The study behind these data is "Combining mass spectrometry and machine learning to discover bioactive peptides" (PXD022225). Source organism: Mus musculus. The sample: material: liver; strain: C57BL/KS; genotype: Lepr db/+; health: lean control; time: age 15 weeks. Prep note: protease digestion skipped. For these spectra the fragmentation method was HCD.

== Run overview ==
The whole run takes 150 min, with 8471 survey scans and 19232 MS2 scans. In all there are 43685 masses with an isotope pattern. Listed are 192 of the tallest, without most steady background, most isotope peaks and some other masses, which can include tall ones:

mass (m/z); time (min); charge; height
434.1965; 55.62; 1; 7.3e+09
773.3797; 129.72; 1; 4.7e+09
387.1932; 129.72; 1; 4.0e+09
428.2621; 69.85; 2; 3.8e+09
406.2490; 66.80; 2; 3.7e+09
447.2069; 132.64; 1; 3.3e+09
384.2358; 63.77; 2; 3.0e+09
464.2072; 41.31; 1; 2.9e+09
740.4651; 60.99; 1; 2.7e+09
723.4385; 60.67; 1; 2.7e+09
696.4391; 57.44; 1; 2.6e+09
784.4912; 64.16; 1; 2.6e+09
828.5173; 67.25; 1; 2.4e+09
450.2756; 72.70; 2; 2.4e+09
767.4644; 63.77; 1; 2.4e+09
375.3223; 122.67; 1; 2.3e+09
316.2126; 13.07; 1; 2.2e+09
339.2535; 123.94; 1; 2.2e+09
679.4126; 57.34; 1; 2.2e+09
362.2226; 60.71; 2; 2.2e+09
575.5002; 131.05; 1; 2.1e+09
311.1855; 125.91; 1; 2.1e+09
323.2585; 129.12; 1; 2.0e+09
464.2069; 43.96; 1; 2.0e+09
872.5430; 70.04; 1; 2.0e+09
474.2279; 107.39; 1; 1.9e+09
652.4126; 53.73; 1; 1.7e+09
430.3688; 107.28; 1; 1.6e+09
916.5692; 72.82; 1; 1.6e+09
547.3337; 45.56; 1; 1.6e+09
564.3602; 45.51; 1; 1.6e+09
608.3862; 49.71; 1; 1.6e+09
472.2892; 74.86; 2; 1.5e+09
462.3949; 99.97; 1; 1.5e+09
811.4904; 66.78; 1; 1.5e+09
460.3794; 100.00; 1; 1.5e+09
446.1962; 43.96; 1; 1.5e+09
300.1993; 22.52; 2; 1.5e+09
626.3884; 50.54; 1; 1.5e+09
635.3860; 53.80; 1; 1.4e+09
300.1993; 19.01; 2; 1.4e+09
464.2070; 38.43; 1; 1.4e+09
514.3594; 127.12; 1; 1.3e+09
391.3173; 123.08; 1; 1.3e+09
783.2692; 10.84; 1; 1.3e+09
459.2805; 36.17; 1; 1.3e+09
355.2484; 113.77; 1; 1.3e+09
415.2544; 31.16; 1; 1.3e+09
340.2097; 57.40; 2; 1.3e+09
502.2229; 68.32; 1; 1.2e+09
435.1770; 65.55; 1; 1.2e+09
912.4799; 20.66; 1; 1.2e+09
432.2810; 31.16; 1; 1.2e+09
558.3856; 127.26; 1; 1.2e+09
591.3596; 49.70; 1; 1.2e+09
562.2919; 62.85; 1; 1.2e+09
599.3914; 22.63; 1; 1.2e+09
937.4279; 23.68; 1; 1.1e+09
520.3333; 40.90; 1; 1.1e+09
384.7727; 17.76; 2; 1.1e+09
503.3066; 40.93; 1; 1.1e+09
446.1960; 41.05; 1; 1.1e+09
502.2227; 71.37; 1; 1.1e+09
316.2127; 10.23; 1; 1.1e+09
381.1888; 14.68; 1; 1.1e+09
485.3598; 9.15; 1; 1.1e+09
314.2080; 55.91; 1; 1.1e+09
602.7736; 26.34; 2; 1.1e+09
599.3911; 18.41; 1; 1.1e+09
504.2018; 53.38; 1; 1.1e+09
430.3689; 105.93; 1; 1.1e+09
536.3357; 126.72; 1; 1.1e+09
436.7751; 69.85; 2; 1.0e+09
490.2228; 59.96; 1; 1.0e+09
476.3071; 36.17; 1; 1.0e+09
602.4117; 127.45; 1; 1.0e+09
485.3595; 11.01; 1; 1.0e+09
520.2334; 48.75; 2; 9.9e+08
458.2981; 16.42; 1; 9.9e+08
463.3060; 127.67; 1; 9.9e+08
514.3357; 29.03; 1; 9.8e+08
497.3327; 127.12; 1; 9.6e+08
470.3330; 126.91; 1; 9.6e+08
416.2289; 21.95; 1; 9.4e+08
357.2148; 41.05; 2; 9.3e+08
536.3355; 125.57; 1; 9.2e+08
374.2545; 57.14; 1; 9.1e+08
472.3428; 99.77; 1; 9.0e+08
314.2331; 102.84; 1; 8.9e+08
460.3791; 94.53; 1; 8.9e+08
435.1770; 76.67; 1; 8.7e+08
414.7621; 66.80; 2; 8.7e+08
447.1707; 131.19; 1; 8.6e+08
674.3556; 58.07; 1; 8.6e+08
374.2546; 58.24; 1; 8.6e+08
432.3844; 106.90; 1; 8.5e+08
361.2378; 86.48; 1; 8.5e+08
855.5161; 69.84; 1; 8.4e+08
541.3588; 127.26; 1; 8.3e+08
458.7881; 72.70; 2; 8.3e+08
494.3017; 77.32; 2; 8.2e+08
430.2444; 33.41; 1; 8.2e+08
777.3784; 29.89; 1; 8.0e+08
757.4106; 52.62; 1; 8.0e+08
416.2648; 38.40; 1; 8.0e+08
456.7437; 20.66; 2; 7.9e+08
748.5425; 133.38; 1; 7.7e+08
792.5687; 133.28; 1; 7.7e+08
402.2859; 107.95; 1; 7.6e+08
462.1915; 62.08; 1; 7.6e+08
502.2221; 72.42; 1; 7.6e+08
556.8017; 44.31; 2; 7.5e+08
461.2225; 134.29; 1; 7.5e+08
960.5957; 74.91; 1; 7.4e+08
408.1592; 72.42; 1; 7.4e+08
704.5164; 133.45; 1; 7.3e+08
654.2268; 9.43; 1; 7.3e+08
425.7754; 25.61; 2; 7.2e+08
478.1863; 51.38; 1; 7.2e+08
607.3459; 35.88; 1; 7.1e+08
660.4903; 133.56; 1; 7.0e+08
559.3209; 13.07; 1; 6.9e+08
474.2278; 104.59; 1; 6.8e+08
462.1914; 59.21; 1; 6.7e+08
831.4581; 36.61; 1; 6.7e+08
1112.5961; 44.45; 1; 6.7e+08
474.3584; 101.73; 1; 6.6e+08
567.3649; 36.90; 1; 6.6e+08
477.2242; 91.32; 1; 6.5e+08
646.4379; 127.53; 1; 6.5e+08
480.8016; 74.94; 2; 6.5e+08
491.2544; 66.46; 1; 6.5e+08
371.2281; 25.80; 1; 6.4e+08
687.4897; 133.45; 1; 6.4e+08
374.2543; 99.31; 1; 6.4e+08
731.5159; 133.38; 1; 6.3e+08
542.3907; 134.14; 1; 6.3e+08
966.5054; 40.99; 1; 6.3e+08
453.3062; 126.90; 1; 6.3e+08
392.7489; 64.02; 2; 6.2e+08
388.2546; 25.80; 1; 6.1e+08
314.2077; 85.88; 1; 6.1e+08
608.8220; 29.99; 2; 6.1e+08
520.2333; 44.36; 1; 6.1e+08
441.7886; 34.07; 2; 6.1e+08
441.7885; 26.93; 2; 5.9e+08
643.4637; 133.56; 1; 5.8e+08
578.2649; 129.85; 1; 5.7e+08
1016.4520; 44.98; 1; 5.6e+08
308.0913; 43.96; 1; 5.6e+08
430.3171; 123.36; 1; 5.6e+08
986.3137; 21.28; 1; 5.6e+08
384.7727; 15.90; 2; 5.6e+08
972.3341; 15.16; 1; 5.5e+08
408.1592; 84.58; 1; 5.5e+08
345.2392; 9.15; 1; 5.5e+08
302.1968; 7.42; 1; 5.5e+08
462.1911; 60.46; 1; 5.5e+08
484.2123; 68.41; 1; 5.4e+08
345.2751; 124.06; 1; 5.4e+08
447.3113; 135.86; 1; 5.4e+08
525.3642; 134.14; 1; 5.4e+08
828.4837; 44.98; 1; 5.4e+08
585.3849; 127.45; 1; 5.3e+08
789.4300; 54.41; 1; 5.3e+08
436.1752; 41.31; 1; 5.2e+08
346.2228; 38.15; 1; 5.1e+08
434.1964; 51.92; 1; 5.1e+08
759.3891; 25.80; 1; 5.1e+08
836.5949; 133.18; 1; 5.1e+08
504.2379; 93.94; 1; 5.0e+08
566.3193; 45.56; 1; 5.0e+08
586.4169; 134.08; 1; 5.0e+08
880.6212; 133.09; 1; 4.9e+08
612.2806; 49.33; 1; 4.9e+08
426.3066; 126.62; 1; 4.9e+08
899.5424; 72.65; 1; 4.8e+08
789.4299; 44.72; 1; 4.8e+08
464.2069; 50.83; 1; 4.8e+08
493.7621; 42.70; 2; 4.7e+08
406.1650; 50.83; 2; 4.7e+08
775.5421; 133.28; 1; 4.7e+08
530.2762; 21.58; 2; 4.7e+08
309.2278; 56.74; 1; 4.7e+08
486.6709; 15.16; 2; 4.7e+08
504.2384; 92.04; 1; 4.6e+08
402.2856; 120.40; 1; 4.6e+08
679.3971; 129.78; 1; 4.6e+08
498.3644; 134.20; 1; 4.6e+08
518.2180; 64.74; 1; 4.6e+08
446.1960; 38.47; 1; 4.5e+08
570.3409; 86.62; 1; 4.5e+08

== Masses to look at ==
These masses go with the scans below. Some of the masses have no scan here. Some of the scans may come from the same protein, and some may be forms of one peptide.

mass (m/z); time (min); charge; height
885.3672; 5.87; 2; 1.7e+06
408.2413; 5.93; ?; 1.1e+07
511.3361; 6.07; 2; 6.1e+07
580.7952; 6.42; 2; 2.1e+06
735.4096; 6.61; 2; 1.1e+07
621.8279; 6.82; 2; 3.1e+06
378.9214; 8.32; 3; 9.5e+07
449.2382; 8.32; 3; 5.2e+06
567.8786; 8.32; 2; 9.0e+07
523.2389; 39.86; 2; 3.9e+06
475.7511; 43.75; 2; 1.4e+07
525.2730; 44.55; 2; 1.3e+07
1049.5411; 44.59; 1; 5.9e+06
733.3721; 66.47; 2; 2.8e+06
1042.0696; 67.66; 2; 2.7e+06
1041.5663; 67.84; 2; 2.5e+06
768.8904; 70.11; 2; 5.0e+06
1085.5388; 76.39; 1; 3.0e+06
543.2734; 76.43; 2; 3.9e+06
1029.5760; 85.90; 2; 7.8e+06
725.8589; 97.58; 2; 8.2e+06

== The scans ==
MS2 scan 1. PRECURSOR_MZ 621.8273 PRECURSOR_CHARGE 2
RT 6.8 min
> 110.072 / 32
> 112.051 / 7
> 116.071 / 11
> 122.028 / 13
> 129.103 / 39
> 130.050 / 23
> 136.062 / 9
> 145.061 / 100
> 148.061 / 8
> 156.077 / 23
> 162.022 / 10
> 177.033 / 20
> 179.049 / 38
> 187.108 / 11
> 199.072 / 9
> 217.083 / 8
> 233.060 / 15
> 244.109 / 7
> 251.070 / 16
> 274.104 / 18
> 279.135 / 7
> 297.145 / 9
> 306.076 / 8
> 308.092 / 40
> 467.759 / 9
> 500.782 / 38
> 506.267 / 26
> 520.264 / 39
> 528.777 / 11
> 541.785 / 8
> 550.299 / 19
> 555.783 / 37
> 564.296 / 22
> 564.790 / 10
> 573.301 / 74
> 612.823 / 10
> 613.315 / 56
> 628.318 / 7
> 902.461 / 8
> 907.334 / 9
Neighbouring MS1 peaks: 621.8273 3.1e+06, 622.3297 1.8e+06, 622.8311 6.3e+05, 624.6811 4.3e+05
Top candidate: [Acetyl]-AEVHRRQHAP (prob. 45%)
Annotation: y_1 at 116.07, y_2 at 187.11, y_8 2+ at 500.78, b_8 2+ at 528.78, b_9 2+ at 564.30, b_7-NH3 at 902.46, b_8-NH3 2+ at 520.26, b_9-NH3 2+ at 555.78, parent-H2O 2+ at 612.82, parent-NH3 2+ at 613.32, Imm-H at 110.07

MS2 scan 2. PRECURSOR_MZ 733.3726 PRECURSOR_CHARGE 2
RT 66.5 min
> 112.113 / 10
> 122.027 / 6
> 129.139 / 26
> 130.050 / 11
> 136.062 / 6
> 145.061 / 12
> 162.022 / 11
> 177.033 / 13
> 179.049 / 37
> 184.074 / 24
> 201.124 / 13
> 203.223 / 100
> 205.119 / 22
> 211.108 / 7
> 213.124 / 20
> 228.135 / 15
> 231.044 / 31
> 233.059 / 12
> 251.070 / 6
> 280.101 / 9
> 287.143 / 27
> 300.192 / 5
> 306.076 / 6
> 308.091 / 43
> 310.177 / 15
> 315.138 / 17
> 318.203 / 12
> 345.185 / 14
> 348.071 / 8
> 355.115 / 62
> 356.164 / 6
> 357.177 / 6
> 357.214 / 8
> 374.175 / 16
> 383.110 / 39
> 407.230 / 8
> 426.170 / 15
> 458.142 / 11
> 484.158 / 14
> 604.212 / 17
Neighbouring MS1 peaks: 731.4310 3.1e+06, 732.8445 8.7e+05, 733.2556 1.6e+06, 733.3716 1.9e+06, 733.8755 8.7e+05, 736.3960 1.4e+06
Top candidate: VQELDVKCSGPPPP (prob. 90%)
Annotation: y_2 at 213.12, y_3 at 310.18, y_4 at 407.23, b_2 at 228.14, b_3 at 357.18, b_2-NH3 at 211.11

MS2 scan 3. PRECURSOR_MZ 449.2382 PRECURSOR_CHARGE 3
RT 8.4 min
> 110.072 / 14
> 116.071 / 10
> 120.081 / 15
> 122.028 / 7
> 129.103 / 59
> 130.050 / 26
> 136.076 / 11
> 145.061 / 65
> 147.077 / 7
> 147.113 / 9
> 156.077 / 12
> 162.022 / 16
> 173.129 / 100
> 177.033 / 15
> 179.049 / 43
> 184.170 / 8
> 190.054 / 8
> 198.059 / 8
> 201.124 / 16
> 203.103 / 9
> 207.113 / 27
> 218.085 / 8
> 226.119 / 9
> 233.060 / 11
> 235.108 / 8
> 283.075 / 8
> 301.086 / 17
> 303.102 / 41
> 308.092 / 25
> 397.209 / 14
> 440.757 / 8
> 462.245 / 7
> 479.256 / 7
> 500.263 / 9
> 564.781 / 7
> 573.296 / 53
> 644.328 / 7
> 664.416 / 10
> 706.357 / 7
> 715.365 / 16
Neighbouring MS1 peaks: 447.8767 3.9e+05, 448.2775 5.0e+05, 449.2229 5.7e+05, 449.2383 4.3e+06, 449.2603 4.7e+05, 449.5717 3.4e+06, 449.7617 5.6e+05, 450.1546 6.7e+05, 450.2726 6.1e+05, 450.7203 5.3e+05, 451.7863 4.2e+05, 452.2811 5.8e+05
Top candidate: TVSTNKAQRHFG (prob. 90%)
Annotation: y_5 at 644.33, y_6 at 715.37, y_8 2+ at 479.26, y_10 2+ at 573.30, b_2 at 201.12, y_10-NH3 2+ at 564.78, a_2 at 173.13, Imm-H at 110.07, Imm-F at 120.08

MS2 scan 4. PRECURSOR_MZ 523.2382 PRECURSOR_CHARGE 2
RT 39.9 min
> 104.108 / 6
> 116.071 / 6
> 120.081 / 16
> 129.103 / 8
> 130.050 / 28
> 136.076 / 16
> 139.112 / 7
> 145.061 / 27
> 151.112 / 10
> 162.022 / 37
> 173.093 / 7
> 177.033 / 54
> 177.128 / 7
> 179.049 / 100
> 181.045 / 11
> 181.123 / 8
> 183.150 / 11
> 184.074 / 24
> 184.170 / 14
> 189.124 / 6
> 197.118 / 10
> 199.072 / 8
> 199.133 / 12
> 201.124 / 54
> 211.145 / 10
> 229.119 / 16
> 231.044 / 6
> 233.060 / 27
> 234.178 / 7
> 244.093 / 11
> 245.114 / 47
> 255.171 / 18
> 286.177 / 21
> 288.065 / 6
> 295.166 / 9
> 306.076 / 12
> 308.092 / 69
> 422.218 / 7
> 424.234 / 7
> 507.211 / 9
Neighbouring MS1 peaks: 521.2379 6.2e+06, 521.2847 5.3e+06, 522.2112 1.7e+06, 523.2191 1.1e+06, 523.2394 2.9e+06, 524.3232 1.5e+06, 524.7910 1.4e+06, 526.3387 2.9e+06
Top candidate: unidentified

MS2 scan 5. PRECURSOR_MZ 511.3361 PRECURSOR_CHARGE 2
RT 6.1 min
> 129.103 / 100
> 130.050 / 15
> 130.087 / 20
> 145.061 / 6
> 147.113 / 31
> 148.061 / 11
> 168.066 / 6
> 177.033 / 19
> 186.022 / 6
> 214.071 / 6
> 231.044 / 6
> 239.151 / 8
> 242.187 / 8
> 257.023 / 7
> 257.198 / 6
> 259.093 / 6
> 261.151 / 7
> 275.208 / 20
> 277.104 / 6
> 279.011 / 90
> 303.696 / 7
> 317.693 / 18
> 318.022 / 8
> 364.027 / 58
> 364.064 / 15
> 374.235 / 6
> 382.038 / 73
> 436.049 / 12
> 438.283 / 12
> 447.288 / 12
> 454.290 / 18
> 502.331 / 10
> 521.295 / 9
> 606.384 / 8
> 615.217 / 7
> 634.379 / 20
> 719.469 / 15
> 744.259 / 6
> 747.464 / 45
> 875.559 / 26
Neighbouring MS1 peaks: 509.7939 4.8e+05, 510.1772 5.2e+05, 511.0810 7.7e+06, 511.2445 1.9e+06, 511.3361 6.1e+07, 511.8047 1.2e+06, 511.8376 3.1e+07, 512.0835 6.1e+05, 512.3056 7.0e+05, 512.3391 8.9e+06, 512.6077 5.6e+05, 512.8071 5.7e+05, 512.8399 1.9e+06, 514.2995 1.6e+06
Top candidate: VRHQLLKK (prob. 65%)
Annotation: y_1 at 147.11, y_2 at 275.21, b_4 at 521.30, b_4 2+ at 261.15, b_5 at 634.38, b_5 2+ at 317.69, b_6 at 747.46, b_6 2+ at 374.24, b_7 at 875.56, b_7 2+ at 438.28, y_1-H2O at 129.10, y_1-NH3 at 130.09, y_2-H2O at 257.20, b_2-NH3 at 239.15, a_5 at 606.38, a_6 at 719.47, parent-H2O 2+ at 502.33

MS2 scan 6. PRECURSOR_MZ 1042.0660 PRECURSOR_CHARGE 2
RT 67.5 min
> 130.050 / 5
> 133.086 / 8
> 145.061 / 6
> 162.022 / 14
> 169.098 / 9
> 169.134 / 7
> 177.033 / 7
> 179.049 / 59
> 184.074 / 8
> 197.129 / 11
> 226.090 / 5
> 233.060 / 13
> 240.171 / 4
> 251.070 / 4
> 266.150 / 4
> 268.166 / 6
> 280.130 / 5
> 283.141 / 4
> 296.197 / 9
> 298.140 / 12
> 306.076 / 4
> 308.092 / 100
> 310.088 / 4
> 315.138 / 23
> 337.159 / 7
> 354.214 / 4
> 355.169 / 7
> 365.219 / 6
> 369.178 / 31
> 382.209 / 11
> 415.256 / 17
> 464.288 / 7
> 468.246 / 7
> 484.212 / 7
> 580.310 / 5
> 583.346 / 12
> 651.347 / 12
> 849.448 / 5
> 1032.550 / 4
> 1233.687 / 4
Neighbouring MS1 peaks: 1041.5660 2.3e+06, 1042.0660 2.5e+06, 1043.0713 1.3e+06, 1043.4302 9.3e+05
Top candidate: PANVPPATAAAAPAPVVTAAPASA (prob. 45%); or APGGVTLVPKEDSRFSAPRV (prob. 15%)
More than one sequence is compatible with the scan.
Annotation, taking the likeliest candidate: b_2 at 169.10, b_3 at 283.14, b_4 at 382.21, b_12 at 1032.55, a_4 at 354.21

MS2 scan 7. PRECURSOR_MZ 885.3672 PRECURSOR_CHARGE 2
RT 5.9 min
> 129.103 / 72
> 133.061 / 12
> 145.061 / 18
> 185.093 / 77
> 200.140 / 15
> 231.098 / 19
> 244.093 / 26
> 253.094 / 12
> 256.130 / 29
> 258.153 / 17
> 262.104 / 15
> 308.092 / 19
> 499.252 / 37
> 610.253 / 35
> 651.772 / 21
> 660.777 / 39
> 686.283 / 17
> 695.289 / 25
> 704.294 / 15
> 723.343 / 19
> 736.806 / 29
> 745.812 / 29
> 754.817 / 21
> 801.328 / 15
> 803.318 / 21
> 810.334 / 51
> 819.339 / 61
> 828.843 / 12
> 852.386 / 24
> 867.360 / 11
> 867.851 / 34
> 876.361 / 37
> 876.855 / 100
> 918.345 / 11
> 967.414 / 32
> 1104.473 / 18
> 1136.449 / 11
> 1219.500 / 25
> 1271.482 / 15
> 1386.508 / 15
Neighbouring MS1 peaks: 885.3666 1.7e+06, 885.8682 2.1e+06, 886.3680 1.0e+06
Top candidate: [Acetyl]-AAAKDSHEDHDTSTEN (prob. 99%)
Annotation: y_1 at 133.06, y_2 at 262.10, y_7 at 803.32, y_8 at 918.35, y_11 at 1271.48, y_12 at 1386.51, y_15 2+ at 828.84, b_2 at 185.09, b_3 at 256.13, b_5 at 499.25, b_7 at 723.34, b_8 at 852.39, b_9 at 967.41, b_10 at 1104.47, b_11 at 1219.50, b_11 2+ at 610.25, b_12 2+ at 660.78, b_13 2+ at 704.29, b_14 2+ at 754.82, b_15 2+ at 819.34, y_2-H2O at 244.09, b_12-H2O 2+ at 651.77, b_13-H2O 2+ at 695.29, b_14-H2O 2+ at 745.81, b_15-H2O 2+ at 810.33, parent-H2O 2+ at 876.36, parent-NH3 2+ at 876.86, internal-AK at 200.14, internal-TE at 231.10, internal-DH at 253.09

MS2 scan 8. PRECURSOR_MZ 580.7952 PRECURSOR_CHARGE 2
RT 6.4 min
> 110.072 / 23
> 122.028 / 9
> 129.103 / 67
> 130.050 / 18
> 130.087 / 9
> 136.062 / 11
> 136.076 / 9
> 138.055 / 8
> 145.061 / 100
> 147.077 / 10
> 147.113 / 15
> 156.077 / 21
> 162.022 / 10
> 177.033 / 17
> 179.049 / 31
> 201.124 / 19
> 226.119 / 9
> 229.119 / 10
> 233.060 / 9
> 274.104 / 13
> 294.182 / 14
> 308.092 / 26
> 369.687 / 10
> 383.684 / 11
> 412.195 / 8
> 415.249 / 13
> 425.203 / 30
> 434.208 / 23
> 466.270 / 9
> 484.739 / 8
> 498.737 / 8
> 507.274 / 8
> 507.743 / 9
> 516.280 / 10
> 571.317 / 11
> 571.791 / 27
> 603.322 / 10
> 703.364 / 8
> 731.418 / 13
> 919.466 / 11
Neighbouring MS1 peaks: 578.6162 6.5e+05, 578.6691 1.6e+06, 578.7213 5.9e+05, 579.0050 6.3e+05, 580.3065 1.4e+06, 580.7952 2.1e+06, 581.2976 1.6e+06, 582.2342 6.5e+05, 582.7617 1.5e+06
Top candidate: EQRSQHTFK (prob. 85%)
Annotation: y_1 at 147.11, y_2 at 294.18, y_8 2+ at 516.28, b_6 2+ at 383.68, b_7 2+ at 434.21, b_8 2+ at 507.74, y_1-H2O at 129.10, y_1-NH3 at 130.09, y_8-H2O 2+ at 507.27, b_7-H2O 2+ at 425.20, b_8-H2O 2+ at 498.74, parent-H2O 2+ at 571.79, Imm-H at 110.07

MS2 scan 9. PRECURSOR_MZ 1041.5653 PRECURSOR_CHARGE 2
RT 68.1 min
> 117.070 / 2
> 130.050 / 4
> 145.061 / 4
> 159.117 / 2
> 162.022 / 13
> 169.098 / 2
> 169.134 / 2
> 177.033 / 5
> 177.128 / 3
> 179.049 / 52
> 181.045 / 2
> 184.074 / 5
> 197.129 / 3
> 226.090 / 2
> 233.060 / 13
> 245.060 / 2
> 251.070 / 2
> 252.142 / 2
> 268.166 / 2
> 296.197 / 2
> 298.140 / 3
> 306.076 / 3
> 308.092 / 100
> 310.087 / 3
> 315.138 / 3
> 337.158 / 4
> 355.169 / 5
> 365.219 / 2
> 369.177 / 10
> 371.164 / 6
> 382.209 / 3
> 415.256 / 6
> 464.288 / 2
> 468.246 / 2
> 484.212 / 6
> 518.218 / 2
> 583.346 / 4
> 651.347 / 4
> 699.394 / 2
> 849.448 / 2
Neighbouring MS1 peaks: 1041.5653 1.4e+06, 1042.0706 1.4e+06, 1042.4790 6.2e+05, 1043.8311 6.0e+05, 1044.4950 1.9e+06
Top candidate: [Acetyl]-ASPAVPANVPPATAAAAPAPVVT (prob. 85%)
Annotation: y_4 at 415.26, y_6 at 583.35, b_3 at 298.14, b_4 at 369.18, b_5 at 468.25, b_9 at 849.45

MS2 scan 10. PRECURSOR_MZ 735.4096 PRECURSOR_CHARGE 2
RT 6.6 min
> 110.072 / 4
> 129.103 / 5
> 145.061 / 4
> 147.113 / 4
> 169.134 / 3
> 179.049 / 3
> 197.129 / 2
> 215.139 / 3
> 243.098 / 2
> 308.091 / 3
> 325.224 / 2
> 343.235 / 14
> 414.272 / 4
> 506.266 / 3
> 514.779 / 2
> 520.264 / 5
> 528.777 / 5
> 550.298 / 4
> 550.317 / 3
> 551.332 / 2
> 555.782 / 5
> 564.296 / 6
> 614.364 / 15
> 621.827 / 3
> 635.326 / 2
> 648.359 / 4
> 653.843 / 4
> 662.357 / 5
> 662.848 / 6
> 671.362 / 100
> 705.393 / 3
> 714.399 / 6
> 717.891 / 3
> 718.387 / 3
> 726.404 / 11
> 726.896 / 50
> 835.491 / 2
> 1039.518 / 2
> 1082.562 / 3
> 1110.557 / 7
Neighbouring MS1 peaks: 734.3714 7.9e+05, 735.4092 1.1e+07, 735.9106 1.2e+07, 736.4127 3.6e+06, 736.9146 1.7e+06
Top candidate: [Acetyl]-AEVHRRQHAPVK (prob. 99%)
Annotation: y_1 at 147.11, y_3 at 343.24, y_4 at 414.27, y_5 at 551.33, y_7 at 835.49, y_10 2+ at 614.36, b_2 at 243.10, b_5 at 635.33, b_8 2+ at 528.78, b_9 2+ at 564.30, b_11 2+ at 662.36, y_1-H2O at 129.10, y_3-H2O at 325.22, b_8-NH3 at 1039.52, b_8-NH3 2+ at 520.26, b_9-NH3 at 1110.56, b_9-NH3 2+ at 555.78, b_11-NH3 2+ at 653.84, parent-H2O 2+ at 726.40, parent-NH3 2+ at 726.90, internal-PV-CO at 169.13, internal-PV at 197.13, Imm-H at 110.07

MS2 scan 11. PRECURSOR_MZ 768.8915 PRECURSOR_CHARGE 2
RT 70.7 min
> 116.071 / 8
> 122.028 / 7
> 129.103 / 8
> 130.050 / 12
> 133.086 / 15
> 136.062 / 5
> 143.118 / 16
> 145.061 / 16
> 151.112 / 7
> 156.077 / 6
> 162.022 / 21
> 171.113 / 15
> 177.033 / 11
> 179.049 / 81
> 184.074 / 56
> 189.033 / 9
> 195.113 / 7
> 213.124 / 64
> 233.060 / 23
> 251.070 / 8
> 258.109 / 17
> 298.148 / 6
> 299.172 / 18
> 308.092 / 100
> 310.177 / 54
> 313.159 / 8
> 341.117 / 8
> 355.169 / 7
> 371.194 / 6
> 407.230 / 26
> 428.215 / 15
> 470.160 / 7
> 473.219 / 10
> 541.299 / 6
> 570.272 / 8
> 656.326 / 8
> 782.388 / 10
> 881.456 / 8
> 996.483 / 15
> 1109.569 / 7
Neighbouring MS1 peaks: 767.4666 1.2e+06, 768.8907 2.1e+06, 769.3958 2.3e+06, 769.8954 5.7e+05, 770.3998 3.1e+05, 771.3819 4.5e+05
Compared with scan 2, this peptide measures about 71.04 Da heavier. The peaks in common include scan 2's y_2, y_3 and y_4. Shifted by that mass: scan 2's b_2 to 299.17 (b_3 here), b_3 to 428.22 (b_4 here).
Top candidate: AVQELDVKCSGPPPP (prob. 99%)
Annotation: y_1 at 116.07, y_2 at 213.12, y_3 at 310.18, y_4 at 407.23, y_8 at 782.39, y_9 at 881.46, y_10 at 996.48, y_11 at 1109.57, b_2 at 171.11, b_3 at 299.17, b_4 at 428.22, b_5 at 541.30, b_6 at 656.33, y_2-H2O at 195.11, a_2 at 143.12, internal-QEL at 371.19

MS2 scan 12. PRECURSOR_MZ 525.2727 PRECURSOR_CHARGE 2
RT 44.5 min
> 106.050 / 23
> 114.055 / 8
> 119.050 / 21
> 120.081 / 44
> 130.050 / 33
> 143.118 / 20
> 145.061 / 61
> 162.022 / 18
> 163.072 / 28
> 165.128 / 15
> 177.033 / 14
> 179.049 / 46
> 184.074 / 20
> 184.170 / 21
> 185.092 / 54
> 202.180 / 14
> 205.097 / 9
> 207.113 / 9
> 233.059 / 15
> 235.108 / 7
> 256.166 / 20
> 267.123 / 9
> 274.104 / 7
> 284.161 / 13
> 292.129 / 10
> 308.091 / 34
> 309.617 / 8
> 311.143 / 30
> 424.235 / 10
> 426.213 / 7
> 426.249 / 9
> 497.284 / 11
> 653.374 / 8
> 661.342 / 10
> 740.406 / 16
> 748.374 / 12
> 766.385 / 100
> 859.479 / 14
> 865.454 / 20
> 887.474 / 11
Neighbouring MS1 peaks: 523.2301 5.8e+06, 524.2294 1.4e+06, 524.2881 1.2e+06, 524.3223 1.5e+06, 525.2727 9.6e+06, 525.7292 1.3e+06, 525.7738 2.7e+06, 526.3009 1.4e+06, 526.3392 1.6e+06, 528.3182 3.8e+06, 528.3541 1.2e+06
Top candidate: [Acetyl]-AAVGRVGSFGS (prob. 99%)
Annotation: y_1 at 106.05, y_2 at 163.07, y_8 at 766.39, y_9 at 865.45, b_1 at 114.06, b_2 at 185.09, b_3 at 284.16, b_5 at 497.28, b_7 at 653.37, b_8 at 740.41, b_9 at 887.47, y_2-H2O at 145.06, y_3-H2O at 292.13, y_8-H2O at 748.37, a_3 at 256.17, a_9 at 859.48, internal-FG at 205.10, internal-SF-CO at 207.11, internal-SF at 235.11, Imm-F at 120.08

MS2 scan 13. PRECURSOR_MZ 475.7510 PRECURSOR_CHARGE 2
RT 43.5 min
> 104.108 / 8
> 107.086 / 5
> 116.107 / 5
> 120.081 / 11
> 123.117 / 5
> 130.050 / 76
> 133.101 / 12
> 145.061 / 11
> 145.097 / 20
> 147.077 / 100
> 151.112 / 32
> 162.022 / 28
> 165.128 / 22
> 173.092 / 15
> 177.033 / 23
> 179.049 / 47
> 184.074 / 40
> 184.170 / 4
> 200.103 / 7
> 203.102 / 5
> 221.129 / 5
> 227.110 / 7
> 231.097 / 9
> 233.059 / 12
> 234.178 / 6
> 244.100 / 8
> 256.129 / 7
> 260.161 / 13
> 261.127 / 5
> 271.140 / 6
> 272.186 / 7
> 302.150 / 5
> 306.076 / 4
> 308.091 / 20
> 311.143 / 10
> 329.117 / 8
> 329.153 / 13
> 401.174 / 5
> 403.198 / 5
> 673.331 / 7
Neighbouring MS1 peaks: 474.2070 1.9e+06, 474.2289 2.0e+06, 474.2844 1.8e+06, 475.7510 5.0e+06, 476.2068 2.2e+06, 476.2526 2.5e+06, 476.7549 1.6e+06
Top candidate: TATFAQALQ (prob. 75%)
Annotation: y_1 at 147.08, y_2 at 260.16, b_2 at 173.09, y_1-NH3 at 130.05, b_3-H2O at 256.13, b_4-H2O at 403.20, b_7-H2O at 673.33, a_2 at 145.10, internal-AQA at 271.14, Imm-F at 120.08

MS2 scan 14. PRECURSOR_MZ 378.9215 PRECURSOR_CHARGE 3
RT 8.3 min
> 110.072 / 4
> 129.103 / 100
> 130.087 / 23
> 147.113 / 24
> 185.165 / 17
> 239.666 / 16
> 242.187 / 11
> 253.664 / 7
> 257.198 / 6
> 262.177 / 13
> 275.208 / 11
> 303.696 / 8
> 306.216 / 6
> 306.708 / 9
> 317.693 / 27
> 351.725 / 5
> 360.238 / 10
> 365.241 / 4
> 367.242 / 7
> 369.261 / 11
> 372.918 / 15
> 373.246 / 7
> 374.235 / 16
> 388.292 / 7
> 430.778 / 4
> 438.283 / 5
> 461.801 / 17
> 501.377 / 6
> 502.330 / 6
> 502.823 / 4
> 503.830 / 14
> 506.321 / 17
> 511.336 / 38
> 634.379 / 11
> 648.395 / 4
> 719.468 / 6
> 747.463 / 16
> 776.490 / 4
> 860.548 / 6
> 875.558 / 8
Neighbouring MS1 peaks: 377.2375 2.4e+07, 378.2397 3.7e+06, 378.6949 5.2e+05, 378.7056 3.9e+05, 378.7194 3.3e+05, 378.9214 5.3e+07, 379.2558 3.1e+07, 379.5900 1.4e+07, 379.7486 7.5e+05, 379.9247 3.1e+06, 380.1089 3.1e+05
Top candidate: IVRHQLLKK (prob. 99%)
Annotation: y_1 at 147.11, y_2 at 275.21, y_3 at 388.29, y_4 at 501.38, y_7 2+ at 461.80, y_8 2+ at 511.34, b_3 at 369.26, b_4 at 506.32, b_4 2+ at 253.66, b_5 at 634.38, b_5 2+ at 317.69, b_6 at 747.46, b_6 2+ at 374.24, b_7 at 860.55, b_7 2+ at 430.78, y_1-H2O at 129.10, y_1-NH3 at 130.09, y_2-H2O at 257.20, y_5-NH3 2+ at 306.71, y_8-NH3 2+ at 502.82, a_2 at 185.17, a_6 at 719.47, parent-H2O 3+ at 372.92, parent-NH3 3+ at 373.25, internal-LK at 242.19, Imm-H at 110.07

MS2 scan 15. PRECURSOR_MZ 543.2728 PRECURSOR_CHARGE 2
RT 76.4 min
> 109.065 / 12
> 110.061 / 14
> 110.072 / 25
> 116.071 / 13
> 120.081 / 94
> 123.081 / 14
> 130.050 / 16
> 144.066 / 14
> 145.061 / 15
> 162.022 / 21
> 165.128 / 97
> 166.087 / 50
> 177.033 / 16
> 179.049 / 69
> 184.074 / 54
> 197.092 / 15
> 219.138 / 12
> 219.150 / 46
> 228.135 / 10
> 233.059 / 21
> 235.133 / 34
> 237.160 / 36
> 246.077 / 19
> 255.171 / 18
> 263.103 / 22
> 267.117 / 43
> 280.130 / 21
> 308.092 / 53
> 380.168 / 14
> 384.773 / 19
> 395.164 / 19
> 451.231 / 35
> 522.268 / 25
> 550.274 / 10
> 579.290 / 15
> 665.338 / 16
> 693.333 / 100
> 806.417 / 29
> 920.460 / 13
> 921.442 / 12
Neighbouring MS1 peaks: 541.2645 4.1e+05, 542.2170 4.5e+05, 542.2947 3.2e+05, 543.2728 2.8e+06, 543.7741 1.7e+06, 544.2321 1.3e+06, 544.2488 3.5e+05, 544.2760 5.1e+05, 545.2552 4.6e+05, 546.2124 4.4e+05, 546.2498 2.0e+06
Top candidate: [Acetyl]-TAVHAGNINF (prob. 99%)
Annotation: y_1 at 166.09, y_2 at 280.13, b_1 at 144.07, b_4 at 451.23, b_5 at 522.27, b_6 at 579.29, b_7 at 693.33, b_8 at 806.42, b_9 at 920.46, y_2-NH3 at 263.10, b_2-H2O at 197.09, a_1 at 116.07, a_7 at 665.34, internal-HAGN at 380.17, Imm-H at 110.07, Imm-F at 120.08

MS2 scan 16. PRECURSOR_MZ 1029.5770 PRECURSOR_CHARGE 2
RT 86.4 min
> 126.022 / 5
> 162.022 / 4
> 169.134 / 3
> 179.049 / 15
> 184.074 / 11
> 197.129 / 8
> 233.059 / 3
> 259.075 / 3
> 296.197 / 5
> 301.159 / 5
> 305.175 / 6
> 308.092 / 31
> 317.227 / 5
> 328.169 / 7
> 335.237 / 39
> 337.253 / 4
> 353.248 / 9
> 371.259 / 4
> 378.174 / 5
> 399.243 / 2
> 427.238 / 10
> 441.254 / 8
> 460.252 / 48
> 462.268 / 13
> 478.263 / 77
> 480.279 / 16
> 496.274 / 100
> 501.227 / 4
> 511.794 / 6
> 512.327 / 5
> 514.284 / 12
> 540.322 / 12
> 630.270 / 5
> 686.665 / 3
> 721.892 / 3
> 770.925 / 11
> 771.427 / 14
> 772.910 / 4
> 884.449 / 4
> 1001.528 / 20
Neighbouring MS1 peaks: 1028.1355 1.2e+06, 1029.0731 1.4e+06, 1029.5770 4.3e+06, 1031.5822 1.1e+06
Top candidate: no reliable match

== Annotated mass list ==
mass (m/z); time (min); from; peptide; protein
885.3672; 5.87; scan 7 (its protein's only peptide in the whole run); [Acetyl]-AAAKDSHEDHDTSTEN; Ranbp1 (rests on one peptide)
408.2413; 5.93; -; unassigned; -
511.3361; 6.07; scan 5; VRHQLLKK (uncertain); Cox7c, if the peptide is right
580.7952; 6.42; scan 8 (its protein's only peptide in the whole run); EQRSQHTFK; Chd9 (rests on one peptide)
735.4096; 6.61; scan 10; [Acetyl]-AEVHRRQHAPVK; Slc35d1
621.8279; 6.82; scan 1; [Acetyl]-AEVHRRQHAP (only a guess); Slc35d1, if the peptide is right
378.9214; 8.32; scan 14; IVRHQLLKK; Cox7c
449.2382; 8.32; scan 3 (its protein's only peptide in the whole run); TVSTNKAQRHFG; Hsd3b7 (rests on one peptide)
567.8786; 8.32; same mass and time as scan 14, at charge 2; IVRHQLLKK; Cox7c
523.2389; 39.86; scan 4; unassigned; -
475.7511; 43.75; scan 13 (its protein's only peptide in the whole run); TATFAQALQ (uncertain); Uqcrc1, if the peptide is right (rests on one peptide)
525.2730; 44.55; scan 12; [Acetyl]-AAVGRVGSFGS; Dync1li1
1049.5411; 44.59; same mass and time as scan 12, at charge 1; [Acetyl]-AAVGRVGSFGS; Dync1li1
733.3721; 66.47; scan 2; VQELDVKCSGPPPP; Ig-like domain-containing protein (Q9DCD9)
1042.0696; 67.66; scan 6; PANVPPATAAAAPAPVVTAAPASA (only a guess); Eif3f, if the peptide is right
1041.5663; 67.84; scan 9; [Acetyl]-ASPAVPANVPPATAAAAPAPVVT; Eif3f
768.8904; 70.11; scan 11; AVQELDVKCSGPPPP; Ig-like domain-containing protein (Q9DCD9)
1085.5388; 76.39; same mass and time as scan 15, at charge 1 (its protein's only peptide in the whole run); [Acetyl]-TAVHAGNINF; Ctnna1 (rests on one peptide)
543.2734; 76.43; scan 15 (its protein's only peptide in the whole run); [Acetyl]-TAVHAGNINF; Ctnna1 (rests on one peptide)
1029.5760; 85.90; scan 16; unassigned; -
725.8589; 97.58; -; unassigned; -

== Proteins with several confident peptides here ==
- Scans 2 and 11: 2 peptides of Ig-like domain-containing protein (Q9DCD9). These scans cover residues 174-188 of its 426 residues.